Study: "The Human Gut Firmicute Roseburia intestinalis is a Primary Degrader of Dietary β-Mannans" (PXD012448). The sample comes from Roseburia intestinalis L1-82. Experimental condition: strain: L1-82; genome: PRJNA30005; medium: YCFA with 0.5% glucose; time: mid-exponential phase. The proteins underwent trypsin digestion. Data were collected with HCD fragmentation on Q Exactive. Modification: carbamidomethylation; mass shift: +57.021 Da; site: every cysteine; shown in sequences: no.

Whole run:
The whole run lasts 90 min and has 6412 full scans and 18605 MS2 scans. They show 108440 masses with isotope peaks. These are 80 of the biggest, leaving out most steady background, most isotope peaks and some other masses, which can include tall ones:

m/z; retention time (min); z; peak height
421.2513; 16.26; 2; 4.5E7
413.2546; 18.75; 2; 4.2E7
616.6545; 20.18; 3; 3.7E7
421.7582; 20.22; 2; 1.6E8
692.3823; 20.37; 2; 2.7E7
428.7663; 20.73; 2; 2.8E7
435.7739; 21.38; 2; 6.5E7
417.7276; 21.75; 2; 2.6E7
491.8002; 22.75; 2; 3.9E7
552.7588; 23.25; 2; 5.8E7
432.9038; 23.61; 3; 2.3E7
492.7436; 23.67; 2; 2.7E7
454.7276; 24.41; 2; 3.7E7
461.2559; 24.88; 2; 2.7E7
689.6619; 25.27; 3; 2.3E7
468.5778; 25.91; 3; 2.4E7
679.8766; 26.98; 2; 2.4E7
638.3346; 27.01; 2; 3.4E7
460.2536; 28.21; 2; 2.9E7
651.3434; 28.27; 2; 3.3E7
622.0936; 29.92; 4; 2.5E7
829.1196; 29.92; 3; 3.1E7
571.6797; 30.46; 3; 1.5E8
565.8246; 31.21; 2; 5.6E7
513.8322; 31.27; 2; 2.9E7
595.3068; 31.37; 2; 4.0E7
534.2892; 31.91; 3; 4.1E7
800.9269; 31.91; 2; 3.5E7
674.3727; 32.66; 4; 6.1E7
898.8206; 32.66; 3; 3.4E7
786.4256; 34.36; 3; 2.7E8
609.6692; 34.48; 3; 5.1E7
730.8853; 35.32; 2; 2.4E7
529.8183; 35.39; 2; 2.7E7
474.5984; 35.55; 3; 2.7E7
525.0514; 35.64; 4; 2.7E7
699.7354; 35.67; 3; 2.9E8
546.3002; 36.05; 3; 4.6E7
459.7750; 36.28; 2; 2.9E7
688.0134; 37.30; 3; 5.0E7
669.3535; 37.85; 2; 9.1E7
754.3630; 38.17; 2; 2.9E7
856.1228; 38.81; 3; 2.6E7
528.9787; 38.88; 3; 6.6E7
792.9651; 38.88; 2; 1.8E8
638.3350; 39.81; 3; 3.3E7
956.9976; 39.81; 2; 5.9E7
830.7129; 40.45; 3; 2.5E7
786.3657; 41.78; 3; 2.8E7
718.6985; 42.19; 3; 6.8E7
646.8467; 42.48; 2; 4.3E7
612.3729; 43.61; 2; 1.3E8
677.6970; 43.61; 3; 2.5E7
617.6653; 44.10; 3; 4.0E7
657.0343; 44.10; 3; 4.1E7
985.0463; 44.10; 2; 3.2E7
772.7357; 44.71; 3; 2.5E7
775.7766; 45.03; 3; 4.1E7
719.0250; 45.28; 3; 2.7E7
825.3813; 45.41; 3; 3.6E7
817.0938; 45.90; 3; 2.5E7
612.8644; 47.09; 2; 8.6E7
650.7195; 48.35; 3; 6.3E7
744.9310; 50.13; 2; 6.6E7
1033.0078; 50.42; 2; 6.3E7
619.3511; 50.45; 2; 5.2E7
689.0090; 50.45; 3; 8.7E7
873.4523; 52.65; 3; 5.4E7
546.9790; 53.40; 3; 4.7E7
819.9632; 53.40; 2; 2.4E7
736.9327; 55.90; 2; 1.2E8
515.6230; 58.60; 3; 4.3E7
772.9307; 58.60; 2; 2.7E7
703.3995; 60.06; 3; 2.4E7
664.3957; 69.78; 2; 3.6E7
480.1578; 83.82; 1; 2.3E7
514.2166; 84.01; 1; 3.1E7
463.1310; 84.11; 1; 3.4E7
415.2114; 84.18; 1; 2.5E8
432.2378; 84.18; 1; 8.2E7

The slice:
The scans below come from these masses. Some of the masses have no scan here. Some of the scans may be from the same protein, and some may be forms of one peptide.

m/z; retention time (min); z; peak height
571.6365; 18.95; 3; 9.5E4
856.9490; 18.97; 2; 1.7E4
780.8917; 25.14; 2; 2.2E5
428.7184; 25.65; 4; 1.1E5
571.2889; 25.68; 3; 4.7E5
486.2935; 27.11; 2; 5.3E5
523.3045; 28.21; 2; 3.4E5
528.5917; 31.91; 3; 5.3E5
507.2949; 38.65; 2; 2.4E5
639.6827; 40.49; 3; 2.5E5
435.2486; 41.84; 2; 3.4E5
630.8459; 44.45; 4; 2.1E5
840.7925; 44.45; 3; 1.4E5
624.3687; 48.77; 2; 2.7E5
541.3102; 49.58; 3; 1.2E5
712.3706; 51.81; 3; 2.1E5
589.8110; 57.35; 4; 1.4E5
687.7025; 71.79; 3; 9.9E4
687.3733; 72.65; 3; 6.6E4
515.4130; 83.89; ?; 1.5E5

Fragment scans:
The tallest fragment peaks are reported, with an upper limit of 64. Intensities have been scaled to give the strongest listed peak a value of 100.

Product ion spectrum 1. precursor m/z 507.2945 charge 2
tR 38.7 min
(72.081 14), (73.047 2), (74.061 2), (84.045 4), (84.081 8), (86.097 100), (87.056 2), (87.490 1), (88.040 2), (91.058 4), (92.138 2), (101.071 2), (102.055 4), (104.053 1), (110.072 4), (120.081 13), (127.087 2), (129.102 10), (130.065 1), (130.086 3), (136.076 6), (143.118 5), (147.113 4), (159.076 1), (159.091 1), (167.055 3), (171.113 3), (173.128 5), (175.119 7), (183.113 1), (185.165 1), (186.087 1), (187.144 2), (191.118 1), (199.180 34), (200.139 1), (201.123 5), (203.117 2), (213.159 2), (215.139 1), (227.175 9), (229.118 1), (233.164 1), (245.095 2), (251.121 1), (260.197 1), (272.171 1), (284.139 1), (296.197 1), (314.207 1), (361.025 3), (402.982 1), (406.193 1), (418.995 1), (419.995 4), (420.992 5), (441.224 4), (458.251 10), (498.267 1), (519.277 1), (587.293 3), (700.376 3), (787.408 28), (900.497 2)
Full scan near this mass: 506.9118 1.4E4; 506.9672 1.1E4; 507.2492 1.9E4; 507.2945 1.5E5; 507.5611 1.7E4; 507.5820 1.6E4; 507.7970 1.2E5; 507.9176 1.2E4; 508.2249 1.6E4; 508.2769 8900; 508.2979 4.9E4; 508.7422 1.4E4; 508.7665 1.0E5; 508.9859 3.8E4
Annotated peaks:
84.045,imm E-H2O
86.097,imm L/I
102.055,imm E
159.091,imm W
173.128,IS-CO internal
175.119,y(1)
183.113,IS-H2O internal
199.180,a(2)
201.123,IS internal
227.175,b(2)
284.139,PW internal
296.197,b(3)-H2O
314.207,b(3)
441.224,y(3)-NH3
458.251,y(3)
587.293,y(4)
700.376,y(5)
787.408,y(6)
900.497,y(7)
Matches:
* LISLEPWR (prob. 99%)

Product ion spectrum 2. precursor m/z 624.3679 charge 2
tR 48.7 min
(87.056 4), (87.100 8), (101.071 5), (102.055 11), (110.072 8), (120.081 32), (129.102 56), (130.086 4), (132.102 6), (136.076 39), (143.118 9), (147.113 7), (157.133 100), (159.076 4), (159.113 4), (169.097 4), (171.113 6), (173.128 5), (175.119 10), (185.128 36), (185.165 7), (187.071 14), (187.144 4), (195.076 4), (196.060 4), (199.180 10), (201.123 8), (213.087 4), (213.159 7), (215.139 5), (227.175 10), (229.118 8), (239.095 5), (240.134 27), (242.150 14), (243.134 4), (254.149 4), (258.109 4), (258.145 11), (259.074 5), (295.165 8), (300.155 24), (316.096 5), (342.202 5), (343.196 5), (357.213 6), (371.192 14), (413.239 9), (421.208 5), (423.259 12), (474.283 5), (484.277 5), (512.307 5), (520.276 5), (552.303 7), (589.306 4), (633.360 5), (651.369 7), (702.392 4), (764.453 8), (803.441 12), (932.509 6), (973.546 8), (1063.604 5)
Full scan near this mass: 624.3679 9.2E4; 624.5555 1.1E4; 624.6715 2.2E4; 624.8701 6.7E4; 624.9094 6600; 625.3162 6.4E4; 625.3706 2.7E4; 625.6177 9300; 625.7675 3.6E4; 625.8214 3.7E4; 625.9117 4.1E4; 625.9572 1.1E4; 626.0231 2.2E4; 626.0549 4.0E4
Annotated peaks:
102.055,imm E
132.102,y(1)
136.076,imm Y
157.133,a(2)
185.128,b(2)
242.150,b(3)
295.165,y(2)
300.155,IGE internal
342.202,LVE internal
343.196,a(4)
357.213,VEK internal
371.192,b(4)
413.239,IGEI internal
421.208,EKY internal
423.259,y(3)
484.277,b(5)
520.276,VEKY internal
552.303,y(4)
633.360,y(5)-H2O
651.369,y(5)
764.453,y(6)
1063.604,y(9)
Matches:
* AIGEILVEKYL (prob. 99%)
Likely co-fragmented peptide: EM(ox)GITLDWIR, charge 2, m/z 625.32; its peaks: y(1) 175.119, y(3) 474.283, y(4) 589.306, y(5) 702.392, y(6) 803.441, y(8) 973.546

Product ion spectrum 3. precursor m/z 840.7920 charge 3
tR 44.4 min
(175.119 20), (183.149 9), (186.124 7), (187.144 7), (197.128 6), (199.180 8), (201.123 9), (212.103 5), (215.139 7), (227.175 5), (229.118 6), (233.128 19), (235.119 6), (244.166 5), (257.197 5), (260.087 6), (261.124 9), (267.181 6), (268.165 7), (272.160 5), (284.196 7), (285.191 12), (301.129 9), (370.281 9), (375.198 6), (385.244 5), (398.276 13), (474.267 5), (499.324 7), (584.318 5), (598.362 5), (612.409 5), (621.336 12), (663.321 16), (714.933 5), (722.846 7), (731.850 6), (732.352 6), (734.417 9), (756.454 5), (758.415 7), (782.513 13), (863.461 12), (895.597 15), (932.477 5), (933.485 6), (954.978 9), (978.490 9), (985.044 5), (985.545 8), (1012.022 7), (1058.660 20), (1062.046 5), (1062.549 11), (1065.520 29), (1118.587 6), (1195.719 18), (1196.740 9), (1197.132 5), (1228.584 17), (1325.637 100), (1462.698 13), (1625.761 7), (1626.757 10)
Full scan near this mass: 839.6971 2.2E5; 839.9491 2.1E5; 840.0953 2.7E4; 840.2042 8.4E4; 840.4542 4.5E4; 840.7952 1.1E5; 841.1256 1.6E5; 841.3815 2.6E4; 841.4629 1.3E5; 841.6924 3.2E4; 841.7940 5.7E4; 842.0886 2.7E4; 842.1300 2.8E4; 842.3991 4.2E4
Annotated peaks:
175.119,y(1)
186.124,b(2)
187.144,LT-CO internal
197.128,LT-H2O internal
199.180,II-CO internal
215.139,LT internal
227.175,II internal
233.128,PY-CO internal
235.119,HP internal
257.197,a(3)
261.124,PY internal
267.181,b(3)-H2O
268.165,b(3)-NH3
272.160,TLG internal
284.196,LGI internal
285.191,b(3)
301.129,YH internal
370.281,a(4)
375.198,y(3)
385.244,LTLG internal
398.276,b(4)
474.267,y(4)
499.324,b(5)
598.362,b(11)²⁺
612.409,b(6)
621.336,y(5)
663.321,y(11)²⁺
722.846,y(12)-H2O²⁺
731.850,y(12)²⁺
732.352,y(12)²⁺ 13C
734.417,y(6)
782.513,b(8)
863.461,y(7)
895.597,b(9)
954.978,y(16)²⁺
978.490,y(8)
1058.660,b(10)
1062.046,y(18)²⁺
1062.549,y(18)²⁺ 13C
1065.520,y(9)
1118.587,y(19)²⁺
1195.719,b(11)
1228.584,y(10)
1325.637,y(11)
1462.698,y(12)
1625.761,y(13)
1626.757,y(13) 13C
Matches:
* KGVLTLGIIYHPYSDEIFVAER (prob. 99%)

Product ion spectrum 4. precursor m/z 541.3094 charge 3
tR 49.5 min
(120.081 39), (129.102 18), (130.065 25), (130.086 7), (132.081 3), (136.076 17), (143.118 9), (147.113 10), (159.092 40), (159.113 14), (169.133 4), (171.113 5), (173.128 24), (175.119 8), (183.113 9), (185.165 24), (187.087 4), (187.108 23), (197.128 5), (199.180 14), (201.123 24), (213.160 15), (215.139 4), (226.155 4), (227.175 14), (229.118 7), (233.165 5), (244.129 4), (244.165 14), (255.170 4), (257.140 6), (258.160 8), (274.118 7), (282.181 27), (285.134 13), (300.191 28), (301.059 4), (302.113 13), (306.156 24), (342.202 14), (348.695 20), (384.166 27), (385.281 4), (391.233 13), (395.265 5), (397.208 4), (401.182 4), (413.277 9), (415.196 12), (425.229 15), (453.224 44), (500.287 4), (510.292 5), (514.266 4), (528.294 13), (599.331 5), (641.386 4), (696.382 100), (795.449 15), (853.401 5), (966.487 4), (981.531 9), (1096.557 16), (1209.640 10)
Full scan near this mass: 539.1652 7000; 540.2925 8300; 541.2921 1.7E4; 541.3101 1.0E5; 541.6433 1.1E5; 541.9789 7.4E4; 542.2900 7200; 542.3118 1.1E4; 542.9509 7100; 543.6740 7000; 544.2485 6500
Annotated peaks:
120.081,imm F
129.102,y(1)-H2O
130.086,y(1)-NH3
147.113,y(1)
159.092,imm W
159.113,SV-CO internal
169.133,VP-CO internal
173.128,a(2)
183.113,b(2)-H2O
185.165,VI-CO internal
187.108,SV internal
197.128,VP internal
199.180,IL-CO internal
201.123,b(2)
213.160,VI internal
226.155,y(2)-H2O
227.175,IL internal
229.118,LD internal
244.165,y(2)
257.140,HF-CO internal
274.118,DW-CO internal
282.181,b(3)-H2O
285.134,HF internal
300.191,b(3)
302.113,DW internal
306.156,PAH internal
342.202,ILD internal
348.695,y(6)²⁺
385.281,a(4)
391.233,y(3)
395.265,b(4)-H2O
401.182,DWV internal
413.277,b(4)
415.196,LDW internal
453.224,PAHF internal
514.266,LDWV internal
528.294,y(4)
599.331,y(5)
641.386,b(6)
696.382,y(6)
795.449,y(7)
981.531,y(8)
1096.557,y(9)
1209.640,y(10)
Matches:
* ISVILDWVPAHFPK (prob. 99%)

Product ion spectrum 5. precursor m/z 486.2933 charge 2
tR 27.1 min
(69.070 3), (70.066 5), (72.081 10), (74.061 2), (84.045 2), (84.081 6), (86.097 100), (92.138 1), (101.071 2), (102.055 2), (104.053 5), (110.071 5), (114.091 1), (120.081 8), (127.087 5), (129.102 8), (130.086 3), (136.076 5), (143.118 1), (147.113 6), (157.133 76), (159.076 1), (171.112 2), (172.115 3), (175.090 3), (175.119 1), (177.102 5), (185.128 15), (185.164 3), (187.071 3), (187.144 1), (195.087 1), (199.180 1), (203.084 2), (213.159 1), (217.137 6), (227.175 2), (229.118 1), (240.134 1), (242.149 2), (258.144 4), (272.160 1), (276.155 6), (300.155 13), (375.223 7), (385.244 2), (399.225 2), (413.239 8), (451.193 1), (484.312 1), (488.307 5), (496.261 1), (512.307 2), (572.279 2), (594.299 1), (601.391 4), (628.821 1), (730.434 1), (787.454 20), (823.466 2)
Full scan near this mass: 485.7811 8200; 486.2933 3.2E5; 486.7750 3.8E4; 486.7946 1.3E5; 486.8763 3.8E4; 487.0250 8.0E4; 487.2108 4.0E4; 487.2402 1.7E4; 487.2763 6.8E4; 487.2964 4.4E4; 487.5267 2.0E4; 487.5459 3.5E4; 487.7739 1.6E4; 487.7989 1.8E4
Against scan 2, this peptide measures about 276.15 Da lighter. The peaks in common include scan 2's b(2) and b(3). Moved by the same mass: that scan's y(3) to 147.113 (y(1) here), y(4) to 276.155 (y(2) here), y(5) to 375.223 (y(3) here), y(6) to 488.307 (y(4) here), y(9) to 787.454 (y(7) here).
Annotated peaks:
72.081,imm V
84.045,imm E-H2O
84.081,imm K-NH3
86.097,imm L/I
102.055,imm E
129.102,y(1)-H2O
130.086,y(1)-NH3
143.118,IG-CO internal
147.113,y(1)
157.133,a(2)
159.076,GE-CO internal
171.112,IG internal
185.128,b(2)
185.164,LV-CO internal
187.071,GE internal
199.180,IL-CO internal
213.159,LV internal
227.175,IL internal
229.118,VE internal
242.149,b(3)
258.144,y(2)-H2O
276.155,y(2)
300.155,IGE internal
375.223,y(3)
413.239,IGEI internal
488.307,y(4)
601.391,y(5)
730.434,y(6)
787.454,y(7)
Matches:
* AIGEILVEK (prob. 99%)

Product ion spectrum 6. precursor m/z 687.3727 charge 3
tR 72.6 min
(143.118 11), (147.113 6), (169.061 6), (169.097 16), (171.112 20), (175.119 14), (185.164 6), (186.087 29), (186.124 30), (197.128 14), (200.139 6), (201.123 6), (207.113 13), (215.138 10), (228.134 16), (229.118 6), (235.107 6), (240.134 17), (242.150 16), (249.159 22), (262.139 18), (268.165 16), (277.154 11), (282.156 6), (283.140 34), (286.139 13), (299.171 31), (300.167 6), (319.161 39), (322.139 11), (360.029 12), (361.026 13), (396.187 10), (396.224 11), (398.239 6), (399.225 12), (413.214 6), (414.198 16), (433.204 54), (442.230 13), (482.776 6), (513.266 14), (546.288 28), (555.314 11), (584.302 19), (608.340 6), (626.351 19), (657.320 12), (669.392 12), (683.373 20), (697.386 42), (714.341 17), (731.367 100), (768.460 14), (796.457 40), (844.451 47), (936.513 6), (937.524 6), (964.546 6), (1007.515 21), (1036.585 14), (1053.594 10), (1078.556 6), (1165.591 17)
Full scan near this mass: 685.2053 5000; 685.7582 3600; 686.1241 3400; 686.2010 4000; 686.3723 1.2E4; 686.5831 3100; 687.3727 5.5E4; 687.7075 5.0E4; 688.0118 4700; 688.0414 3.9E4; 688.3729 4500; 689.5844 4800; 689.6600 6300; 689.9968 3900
Annotated peaks:
143.118,a(2)
171.112,b(2)
186.087,GQ internal
186.124,GK internal
200.139,IN-CO internal
201.123,ID-CO internal
207.113,AY-CO internal
228.134,IN internal
229.118,ID internal
235.107,AY internal
242.150,QI internal
249.159,YI-CO internal
262.139,y(2)
277.154,YI internal
286.139,GID internal
299.171,IGQ internal
300.167,NGK internal
319.161,y(3)
322.139,SAY internal
399.225,b(4)
413.214,GQIN internal
433.204,y(4)
546.288,y(5)
555.314,b(6)
608.340,b(7)-H2O
626.351,b(7)
657.320,y(6)-NH3
669.392,a(8)
697.386,b(8)
714.341,y(7)-NH3
731.367,y(7)
768.460,a(9)
796.457,b(9)
844.451,y(8)
964.546,b(11)-H2O
1007.515,y(9)
1053.594,b(12)
1078.556,y(10)
1165.591,y(11)
Matches:
* LGIDGVAAVVSAYIGQINGKD (prob. 99%)

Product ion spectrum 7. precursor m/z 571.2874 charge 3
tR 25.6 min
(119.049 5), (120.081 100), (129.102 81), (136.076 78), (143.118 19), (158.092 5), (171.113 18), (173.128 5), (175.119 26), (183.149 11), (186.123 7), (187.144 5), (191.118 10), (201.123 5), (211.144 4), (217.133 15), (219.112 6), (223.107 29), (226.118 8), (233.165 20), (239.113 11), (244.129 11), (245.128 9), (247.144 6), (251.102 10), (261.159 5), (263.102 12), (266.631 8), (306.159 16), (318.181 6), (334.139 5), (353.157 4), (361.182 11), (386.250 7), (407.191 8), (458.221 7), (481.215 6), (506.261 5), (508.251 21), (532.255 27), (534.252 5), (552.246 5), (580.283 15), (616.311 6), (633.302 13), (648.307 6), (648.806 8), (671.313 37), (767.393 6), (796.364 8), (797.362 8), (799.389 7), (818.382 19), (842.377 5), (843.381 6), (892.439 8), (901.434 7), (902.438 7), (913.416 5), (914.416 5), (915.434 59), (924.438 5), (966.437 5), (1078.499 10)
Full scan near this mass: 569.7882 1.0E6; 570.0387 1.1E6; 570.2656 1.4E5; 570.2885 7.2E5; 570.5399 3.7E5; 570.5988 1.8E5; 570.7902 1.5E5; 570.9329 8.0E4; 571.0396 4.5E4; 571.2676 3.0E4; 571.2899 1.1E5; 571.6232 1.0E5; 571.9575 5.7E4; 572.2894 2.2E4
Annotated peaks:
120.081,imm F
136.076,imm Y
158.092,y(1)-NH3
175.119,y(1)
211.144,b(2)-NH3
217.133,PF-CO internal
244.129,DK internal
245.128,PF internal
334.139,FGE internal
361.182,y(3)
407.191,YDK internal
458.221,y(7)²⁺
506.261,b(4)
508.251,y(4)
671.313,y(5)
818.382,y(6)
915.434,y(7)
1078.499,y(8)
Matches:
* KVYDKYPFYFGER (prob. 99%)

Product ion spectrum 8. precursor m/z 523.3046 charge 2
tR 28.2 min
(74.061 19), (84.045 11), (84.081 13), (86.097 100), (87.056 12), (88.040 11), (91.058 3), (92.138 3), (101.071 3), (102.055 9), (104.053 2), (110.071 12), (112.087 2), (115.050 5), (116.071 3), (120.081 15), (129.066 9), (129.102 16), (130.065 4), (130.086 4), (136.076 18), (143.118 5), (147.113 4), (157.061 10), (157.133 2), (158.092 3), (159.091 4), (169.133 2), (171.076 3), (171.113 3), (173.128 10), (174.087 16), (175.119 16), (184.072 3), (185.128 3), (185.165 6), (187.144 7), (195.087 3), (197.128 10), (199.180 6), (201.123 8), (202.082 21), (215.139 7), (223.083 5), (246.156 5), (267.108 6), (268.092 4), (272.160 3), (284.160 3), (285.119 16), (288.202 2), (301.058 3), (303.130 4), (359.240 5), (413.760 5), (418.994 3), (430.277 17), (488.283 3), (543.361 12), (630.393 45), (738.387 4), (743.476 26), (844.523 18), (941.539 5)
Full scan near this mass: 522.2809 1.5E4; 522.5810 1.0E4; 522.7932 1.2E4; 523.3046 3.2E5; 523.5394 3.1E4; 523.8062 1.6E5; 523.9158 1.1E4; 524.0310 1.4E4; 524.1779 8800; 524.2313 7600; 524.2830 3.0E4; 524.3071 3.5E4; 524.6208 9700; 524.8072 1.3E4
Annotated peaks:
74.061,imm T
86.097,imm L/I
87.056,a(1)
112.087,imm R-NH3
157.133,LA-CO internal
158.092,y(1)-NH3
173.128,LS-CO internal
174.087,a(2)
175.119,y(1)
184.072,b(2)-H2O
185.128,LA internal
187.144,TL-CO internal
197.128,TL-H2O internal
201.123,LS internal
202.082,b(2)
215.139,TL internal
246.156,y(2)
272.160,SLA internal
285.119,b(3)-H2O
303.130,b(3)
359.240,y(3)
413.760,y(8)-H2O²⁺
430.277,y(4)
543.361,y(5)
630.393,y(6)
743.476,y(7)
844.523,y(8)
Matches:
* NSTLSLALAR (prob. 99%)

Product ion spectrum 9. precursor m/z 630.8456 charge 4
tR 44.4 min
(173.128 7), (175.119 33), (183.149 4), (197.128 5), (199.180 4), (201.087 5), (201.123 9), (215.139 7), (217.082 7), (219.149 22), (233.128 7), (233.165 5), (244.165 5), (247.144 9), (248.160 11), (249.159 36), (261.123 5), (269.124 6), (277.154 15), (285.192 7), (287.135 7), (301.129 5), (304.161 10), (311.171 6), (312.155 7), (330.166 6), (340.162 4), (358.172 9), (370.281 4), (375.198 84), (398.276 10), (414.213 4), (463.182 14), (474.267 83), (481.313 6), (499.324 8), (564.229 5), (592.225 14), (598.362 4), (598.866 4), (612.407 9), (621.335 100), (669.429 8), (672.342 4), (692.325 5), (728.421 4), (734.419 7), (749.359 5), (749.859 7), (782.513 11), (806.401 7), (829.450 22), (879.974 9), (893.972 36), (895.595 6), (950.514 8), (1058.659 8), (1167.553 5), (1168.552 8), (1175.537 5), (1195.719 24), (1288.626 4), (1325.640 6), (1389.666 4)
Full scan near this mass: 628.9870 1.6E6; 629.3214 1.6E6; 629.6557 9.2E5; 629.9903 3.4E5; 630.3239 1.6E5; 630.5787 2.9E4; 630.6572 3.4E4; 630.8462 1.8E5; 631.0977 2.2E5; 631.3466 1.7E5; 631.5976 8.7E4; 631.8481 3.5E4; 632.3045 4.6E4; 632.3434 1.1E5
Same neutral mass as scan 3, at another charge and at about the same time. The peaks in common include that scan's b(11), b(11)²⁺, y(1), y(3), y(4), y(5), y(6) and y(11).
Annotated peaks:
175.119,y(1)
197.128,LT-H2O internal
201.087,AE internal
215.139,LT internal
219.149,FV-CO internal
233.128,PY-CO internal
247.144,FV internal
249.159,IY-CO internal
261.123,PY internal
277.154,IY internal
285.192,b(3)
287.135,y(2)-NH3
301.129,YH internal
304.161,y(2)
311.171,y(5)²⁺
358.172,y(3)-NH3
370.281,a(4)
375.198,y(3)
398.276,b(4)
414.213,IYH internal
463.182,PYSD internal
474.267,y(4)
481.313,b(5)-H2O
499.324,b(5)
592.225,PYSDE internal
598.362,b(11)²⁺
598.866,b(11)²⁺ 13C
612.407,b(6)
621.335,y(5)
669.429,b(7)
728.421,b(13)²⁺
734.419,y(6)
782.513,b(8)
829.450,b(15)²⁺
893.972,b(16)²⁺
895.595,b(9)
950.514,b(17)²⁺
1058.659,b(10)
1195.719,b(11)
1325.640,y(11)
Matches:
* KGVLTLGIIYHPYSDEIFVAER (prob. 99%)

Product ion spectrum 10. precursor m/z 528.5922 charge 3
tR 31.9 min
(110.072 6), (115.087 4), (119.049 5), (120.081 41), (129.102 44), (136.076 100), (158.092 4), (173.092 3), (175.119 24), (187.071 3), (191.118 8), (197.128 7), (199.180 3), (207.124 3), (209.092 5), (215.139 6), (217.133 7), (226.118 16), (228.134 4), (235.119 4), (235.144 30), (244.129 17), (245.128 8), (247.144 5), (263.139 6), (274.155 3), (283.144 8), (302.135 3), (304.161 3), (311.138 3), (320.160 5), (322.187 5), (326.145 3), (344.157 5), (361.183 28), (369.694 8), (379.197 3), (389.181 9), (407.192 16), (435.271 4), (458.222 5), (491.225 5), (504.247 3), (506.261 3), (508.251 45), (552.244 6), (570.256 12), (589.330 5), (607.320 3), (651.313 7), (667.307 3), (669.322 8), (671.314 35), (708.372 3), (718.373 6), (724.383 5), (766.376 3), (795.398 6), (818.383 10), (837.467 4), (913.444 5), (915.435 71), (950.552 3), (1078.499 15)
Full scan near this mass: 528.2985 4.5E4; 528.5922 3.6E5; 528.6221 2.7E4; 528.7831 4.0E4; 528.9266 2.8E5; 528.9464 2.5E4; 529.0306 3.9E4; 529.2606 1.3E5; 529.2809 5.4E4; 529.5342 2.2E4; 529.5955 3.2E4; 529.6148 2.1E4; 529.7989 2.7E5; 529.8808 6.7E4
Compared with scan 7, the neutral mass is about 128.09 Da lighter. Shared peaks include that scan's y(1), y(3), y(4), y(5), y(6), y(7), y(7)²⁺ and y(8).
Annotated peaks:
120.081,imm F
136.076,imm Y
158.092,y(1)-NH3
175.119,y(1)
187.071,GE internal
235.144,a(2)
244.129,DK internal
245.128,b(2)-H2O
263.139,b(2)
283.144,FY-CO internal
304.161,y(2)
311.138,FY internal
344.157,y(3)-NH3
361.183,y(3)
407.192,YDK internal
458.222,y(7)²⁺
491.225,y(4)-NH3
504.247,DKYP internal
506.261,b(4)
508.251,y(4)
570.256,YDKY internal
651.313,b(5)-H2O
669.322,b(5)
671.314,y(5)
766.376,b(6)
818.383,y(6)
913.444,b(7)
915.435,y(7)
1078.499,y(8)
Matches:
* VYDKYPFYFGER (prob. 99%)

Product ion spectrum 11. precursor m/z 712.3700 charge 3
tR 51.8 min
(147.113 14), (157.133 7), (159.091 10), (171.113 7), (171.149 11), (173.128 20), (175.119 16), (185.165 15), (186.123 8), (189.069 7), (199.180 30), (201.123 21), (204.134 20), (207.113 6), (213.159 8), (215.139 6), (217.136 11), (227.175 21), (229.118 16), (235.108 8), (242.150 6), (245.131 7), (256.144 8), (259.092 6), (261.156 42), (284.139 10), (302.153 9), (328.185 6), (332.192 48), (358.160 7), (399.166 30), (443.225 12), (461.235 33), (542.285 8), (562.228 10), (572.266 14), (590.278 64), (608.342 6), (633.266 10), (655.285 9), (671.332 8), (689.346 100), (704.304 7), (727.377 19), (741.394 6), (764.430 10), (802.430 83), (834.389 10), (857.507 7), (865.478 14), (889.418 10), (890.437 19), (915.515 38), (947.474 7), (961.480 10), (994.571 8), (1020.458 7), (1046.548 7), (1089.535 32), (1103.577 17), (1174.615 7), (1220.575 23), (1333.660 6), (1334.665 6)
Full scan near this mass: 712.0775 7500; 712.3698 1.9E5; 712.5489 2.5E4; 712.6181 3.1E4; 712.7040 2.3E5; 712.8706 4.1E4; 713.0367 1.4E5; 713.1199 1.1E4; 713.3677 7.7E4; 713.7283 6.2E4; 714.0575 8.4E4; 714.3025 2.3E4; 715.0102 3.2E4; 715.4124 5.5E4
Annotated peaks:
147.113,y(1)
159.091,imm W
173.128,a(2)
185.165,LV-CO internal
186.123,y(2)-H2O
189.069,GM internal
199.180,LL-CO internal
201.123,b(2)
204.134,y(2)
207.113,YA-CO internal
213.159,LV internal
217.136,ML-CO internal
227.175,LL internal
229.118,VE internal
235.108,YA internal
245.131,ML internal
256.144,PW-CO internal
259.092,EE internal
261.156,y(3)
284.139,PW internal
302.153,GML internal
332.192,y(4)
358.160,VEE internal
399.166,PWD internal
443.225,y(5)-H2O
461.235,y(5)
562.228,PWDY internal
572.266,y(6)-H2O
590.278,y(6)
633.266,PWDYA internal
671.332,y(7)-H2O
689.346,y(7)
704.304,PWDYAA internal
727.377,b(6)
802.430,y(8)
890.437,b(7)
915.515,y(9)
961.480,b(8)
1046.548,y(10)
1089.535,b(10)
1103.577,y(11)
1174.615,y(12)
1220.575,b(11)
1333.660,b(12)
1334.665,b(12) 13C
Matches:
* SLKPWDYAAGMLLVEEAGGK (prob. 99%)

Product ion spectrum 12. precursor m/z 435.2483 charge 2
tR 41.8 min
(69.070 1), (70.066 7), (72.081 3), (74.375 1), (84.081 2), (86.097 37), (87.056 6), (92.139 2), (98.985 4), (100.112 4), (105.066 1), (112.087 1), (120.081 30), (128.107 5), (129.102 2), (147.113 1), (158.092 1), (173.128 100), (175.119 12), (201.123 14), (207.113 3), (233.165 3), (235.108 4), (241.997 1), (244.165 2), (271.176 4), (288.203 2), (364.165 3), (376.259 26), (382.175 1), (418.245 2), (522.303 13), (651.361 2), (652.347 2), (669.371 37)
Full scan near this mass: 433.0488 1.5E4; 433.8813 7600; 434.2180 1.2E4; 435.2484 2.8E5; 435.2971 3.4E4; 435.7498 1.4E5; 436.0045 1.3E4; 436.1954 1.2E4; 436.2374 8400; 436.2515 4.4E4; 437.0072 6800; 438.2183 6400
Annotated peaks:
86.097,imm L/I
112.087,imm R-NH3
120.081,imm F
158.092,y(1)-NH3
173.128,a(2)
175.119,y(1)
201.123,b(2)
207.113,FS-CO internal
235.108,FS internal
271.176,y(2)-NH3
288.203,y(2)
364.165,FSF-H2O internal
382.175,FSF internal
418.245,y(3)-NH3
522.303,y(4)
651.361,y(5)-H2O
652.347,y(5)-NH3
669.371,y(5)
Matches:
* SIFSFIR (prob. 98%)

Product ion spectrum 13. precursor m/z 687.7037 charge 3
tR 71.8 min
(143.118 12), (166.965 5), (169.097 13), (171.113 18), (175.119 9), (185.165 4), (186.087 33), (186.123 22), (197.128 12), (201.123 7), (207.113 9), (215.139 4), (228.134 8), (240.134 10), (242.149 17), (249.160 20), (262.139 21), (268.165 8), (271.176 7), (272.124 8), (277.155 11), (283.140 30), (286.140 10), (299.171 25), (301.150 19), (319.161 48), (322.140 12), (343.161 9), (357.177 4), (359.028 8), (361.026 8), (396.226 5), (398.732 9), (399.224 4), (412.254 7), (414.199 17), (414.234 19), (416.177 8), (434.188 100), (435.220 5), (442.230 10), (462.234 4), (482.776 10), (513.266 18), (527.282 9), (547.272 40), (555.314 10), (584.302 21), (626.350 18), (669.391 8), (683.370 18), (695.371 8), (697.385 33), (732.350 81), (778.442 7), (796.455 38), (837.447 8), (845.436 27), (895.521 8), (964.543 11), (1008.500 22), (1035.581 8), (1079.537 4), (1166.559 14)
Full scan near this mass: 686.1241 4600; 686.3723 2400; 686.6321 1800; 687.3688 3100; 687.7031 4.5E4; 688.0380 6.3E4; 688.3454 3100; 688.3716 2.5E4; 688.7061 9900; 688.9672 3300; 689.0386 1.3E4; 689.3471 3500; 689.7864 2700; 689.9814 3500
Annotated peaks:
143.118,a(2)
171.113,b(2)
186.087,GQ internal
186.123,GK internal
228.134,GVA internal
242.149,QI internal
249.160,YI-CO internal
262.139,y(2)
272.124,DGV internal
277.155,YI internal
286.140,GID internal
299.171,IGQ internal
301.150,y(3)-H2O
319.161,y(3)
322.140,SAY internal
343.161,GIDG internal
357.177,QID internal
399.224,b(4)
412.254,IGQI internal
414.199,GQID internal
414.234,IDGK internal
416.177,y(4)-H2O
434.188,y(4)
435.220,SAYI internal
462.234,YIGQ internal
547.272,y(5)
555.314,b(6)
626.350,b(7)
669.391,a(8)
697.385,b(8)
732.350,y(7)
778.442,b(9)-H2O
796.455,b(9)
845.436,y(8)
895.521,b(10)
1008.500,y(9)
1035.581,b(12)-H2O
1079.537,y(10)
1166.559,y(11)
Matches:
* LGIDGVAAVVSAYIGQIDGKD (prob. 99%)

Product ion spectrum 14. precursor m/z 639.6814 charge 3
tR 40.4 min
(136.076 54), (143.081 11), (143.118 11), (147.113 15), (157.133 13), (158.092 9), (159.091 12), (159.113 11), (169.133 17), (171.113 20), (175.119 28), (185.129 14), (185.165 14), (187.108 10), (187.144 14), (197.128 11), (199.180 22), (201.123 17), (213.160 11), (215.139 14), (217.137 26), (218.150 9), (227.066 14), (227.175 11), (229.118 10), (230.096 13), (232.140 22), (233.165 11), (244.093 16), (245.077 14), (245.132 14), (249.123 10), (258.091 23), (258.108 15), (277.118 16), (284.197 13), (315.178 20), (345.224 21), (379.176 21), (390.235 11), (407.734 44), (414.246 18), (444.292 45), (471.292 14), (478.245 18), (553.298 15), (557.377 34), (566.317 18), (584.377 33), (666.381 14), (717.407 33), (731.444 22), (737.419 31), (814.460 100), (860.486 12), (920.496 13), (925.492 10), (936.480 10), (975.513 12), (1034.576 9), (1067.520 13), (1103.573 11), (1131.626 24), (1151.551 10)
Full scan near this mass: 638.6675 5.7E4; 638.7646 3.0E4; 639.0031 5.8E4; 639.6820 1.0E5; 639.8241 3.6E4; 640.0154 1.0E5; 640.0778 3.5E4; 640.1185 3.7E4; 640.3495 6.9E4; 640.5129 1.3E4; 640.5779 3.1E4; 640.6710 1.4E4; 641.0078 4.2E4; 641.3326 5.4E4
Annotated peaks:
158.092,y(1)-NH3
175.119,y(1)
232.140,y(2)
345.224,y(3)
407.734,y(7)²⁺
444.292,y(4)
471.292,b(5)
557.377,y(5)
584.377,b(6)
717.407,y(6)
731.444,b(7)
814.460,y(7)
860.486,b(8)
925.492,y(8)-NH3
975.513,b(9)
1103.573,b(10)
Matches:
* KALSALFEDQPCIVIGR (prob. 99%)

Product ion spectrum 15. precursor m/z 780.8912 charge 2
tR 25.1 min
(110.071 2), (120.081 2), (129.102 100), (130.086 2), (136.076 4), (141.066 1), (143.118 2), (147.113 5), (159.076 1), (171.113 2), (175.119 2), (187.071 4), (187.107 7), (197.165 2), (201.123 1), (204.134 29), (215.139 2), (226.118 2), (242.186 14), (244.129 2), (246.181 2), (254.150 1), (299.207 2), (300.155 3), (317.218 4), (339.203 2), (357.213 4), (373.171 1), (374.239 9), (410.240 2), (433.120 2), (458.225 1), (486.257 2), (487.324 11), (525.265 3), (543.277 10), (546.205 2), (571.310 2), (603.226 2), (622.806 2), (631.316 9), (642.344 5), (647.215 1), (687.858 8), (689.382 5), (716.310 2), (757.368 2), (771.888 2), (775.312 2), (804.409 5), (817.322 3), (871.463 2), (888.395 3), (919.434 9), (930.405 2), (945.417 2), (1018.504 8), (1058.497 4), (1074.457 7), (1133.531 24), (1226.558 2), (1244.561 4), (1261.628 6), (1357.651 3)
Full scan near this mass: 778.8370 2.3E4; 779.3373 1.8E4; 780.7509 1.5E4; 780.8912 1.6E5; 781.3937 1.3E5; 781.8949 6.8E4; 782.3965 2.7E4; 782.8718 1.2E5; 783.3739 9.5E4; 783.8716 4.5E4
Annotated peaks:
129.102,y(1)-H2O
130.086,y(1)-NH3
136.076,imm Y
147.113,y(1)
187.107,a(2)
204.134,y(2)
525.265,b(6)-H2O
543.277,b(6)
771.888,parent-H2O²⁺
871.463,y(7)
1018.504,y(8)
1357.651,b(12)
Matches:
* VDAVASM(ox)LYLDYGK (prob. 90%)

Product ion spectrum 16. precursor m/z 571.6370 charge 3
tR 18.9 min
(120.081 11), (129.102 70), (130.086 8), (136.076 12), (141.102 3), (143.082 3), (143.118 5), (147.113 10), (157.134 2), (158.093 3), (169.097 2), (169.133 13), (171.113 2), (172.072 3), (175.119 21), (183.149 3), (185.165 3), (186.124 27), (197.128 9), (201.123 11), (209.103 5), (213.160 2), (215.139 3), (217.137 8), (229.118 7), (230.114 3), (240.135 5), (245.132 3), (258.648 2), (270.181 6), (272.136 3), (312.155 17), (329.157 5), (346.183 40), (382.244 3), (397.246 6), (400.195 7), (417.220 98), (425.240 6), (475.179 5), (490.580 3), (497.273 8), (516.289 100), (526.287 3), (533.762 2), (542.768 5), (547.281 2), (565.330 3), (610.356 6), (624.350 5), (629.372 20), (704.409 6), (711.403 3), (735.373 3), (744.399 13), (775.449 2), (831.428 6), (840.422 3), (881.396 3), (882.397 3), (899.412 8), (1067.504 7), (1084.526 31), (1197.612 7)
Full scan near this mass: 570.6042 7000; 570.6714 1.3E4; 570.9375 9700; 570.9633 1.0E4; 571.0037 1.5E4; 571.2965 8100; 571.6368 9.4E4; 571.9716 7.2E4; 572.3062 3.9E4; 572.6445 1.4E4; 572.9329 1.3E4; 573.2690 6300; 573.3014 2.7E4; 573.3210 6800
Annotated peaks:
143.118,VA-CO internal
158.093,y(1)-NH3
169.097,b(2)-NH3
169.133,PV-CO internal
171.113,VA internal
172.072,GN internal
175.119,y(1)
185.165,IV-CO internal
186.124,b(2)
197.128,PV internal
201.123,DI-CO internal
213.160,IV internal
215.139,IT internal
229.118,DI internal
240.135,b(5)-H2O²⁺
258.648,y(5)²⁺
272.136,y(2)-NH3
312.155,PVD internal
329.157,y(3)-NH3
346.183,y(3)
382.244,b(4)
400.195,y(4)-NH3
417.220,y(4)
425.240,PVDI internal
497.273,b(5)
516.289,y(5)
526.287,PVDIT internal
533.762,b(11)-H2O²⁺
542.768,b(11)²⁺
610.356,b(6)
629.372,y(6)
711.403,b(7)
744.399,y(7)
831.428,y(8)
1067.504,b(11)-NH3
1084.526,b(11)
1197.612,b(12)
Matches:
* GKPVDITGNSDIVAGNR (prob. 99%)

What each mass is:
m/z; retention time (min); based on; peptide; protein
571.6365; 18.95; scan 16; GKPVDITGNSDIVAGNR; suhB
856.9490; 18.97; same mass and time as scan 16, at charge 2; GKPVDITGNSDIVAGNR; suhB
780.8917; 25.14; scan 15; VDAVASM(ox)LYLDYGK; glgB
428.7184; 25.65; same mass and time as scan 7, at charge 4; KVYDKYPFYFGER; Cytidylate kinase (C7G862)
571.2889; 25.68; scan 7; KVYDKYPFYFGER; Cytidylate kinase (C7G862)
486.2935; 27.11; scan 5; AIGEILVEK; suhB
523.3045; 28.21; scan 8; NSTLSLALAR; suhB
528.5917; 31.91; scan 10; VYDKYPFYFGER; Cytidylate kinase (C7G862)
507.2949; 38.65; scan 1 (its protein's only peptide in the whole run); LISLEPWR; Uncharacterized protein (C7G7A0) (rests on one peptide)
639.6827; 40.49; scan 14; KALSALFEDQPCIVIGR; Cytidylate kinase (C7G862)
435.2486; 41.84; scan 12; SIFSFIR; glgB
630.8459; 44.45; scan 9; KGVLTLGIIYHPYSDEIFVAER; suhB
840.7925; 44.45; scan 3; KGVLTLGIIYHPYSDEIFVAER; suhB
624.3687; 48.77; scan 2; AIGEILVEKYL; suhB
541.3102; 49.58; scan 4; ISVILDWVPAHFPK; glgB
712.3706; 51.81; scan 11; SLKPWDYAAGMLLVEEAGGK; suhB
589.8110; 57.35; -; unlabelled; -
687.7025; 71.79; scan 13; LGIDGVAAVVSAYIGQIDGKD; Cytidylate kinase (C7G862) (or a close relative)
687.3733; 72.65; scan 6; LGIDGVAAVVSAYIGQINGKD; Cytidylate kinase (C7G862)
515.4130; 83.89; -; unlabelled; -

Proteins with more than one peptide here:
- Scans 2, 3, 5, 8, 9, 11 and 16: 6 peptides of Inositol-1-monophosphatase (suhB, C7GE56). These scans cover residues 95-126, 204-223 and 229-256 of its 256 residues.
- Scans 4, 12 and 15: 3 peptides of 1,4-alpha-glucan branching enzyme GlgB (glgB, C7G5U8). These scans cover residues 238-251, 312-325 and 543-549 of its 632 residues.
- Scans 6, 7, 10, 13 and 14: 5 peptides of Cytidylate kinase (cmk_7, C7G862). These scans cover residues 42-54, 77-93 and 170-190 of its 190 residues. 1 of the peptides could also come from a close relative.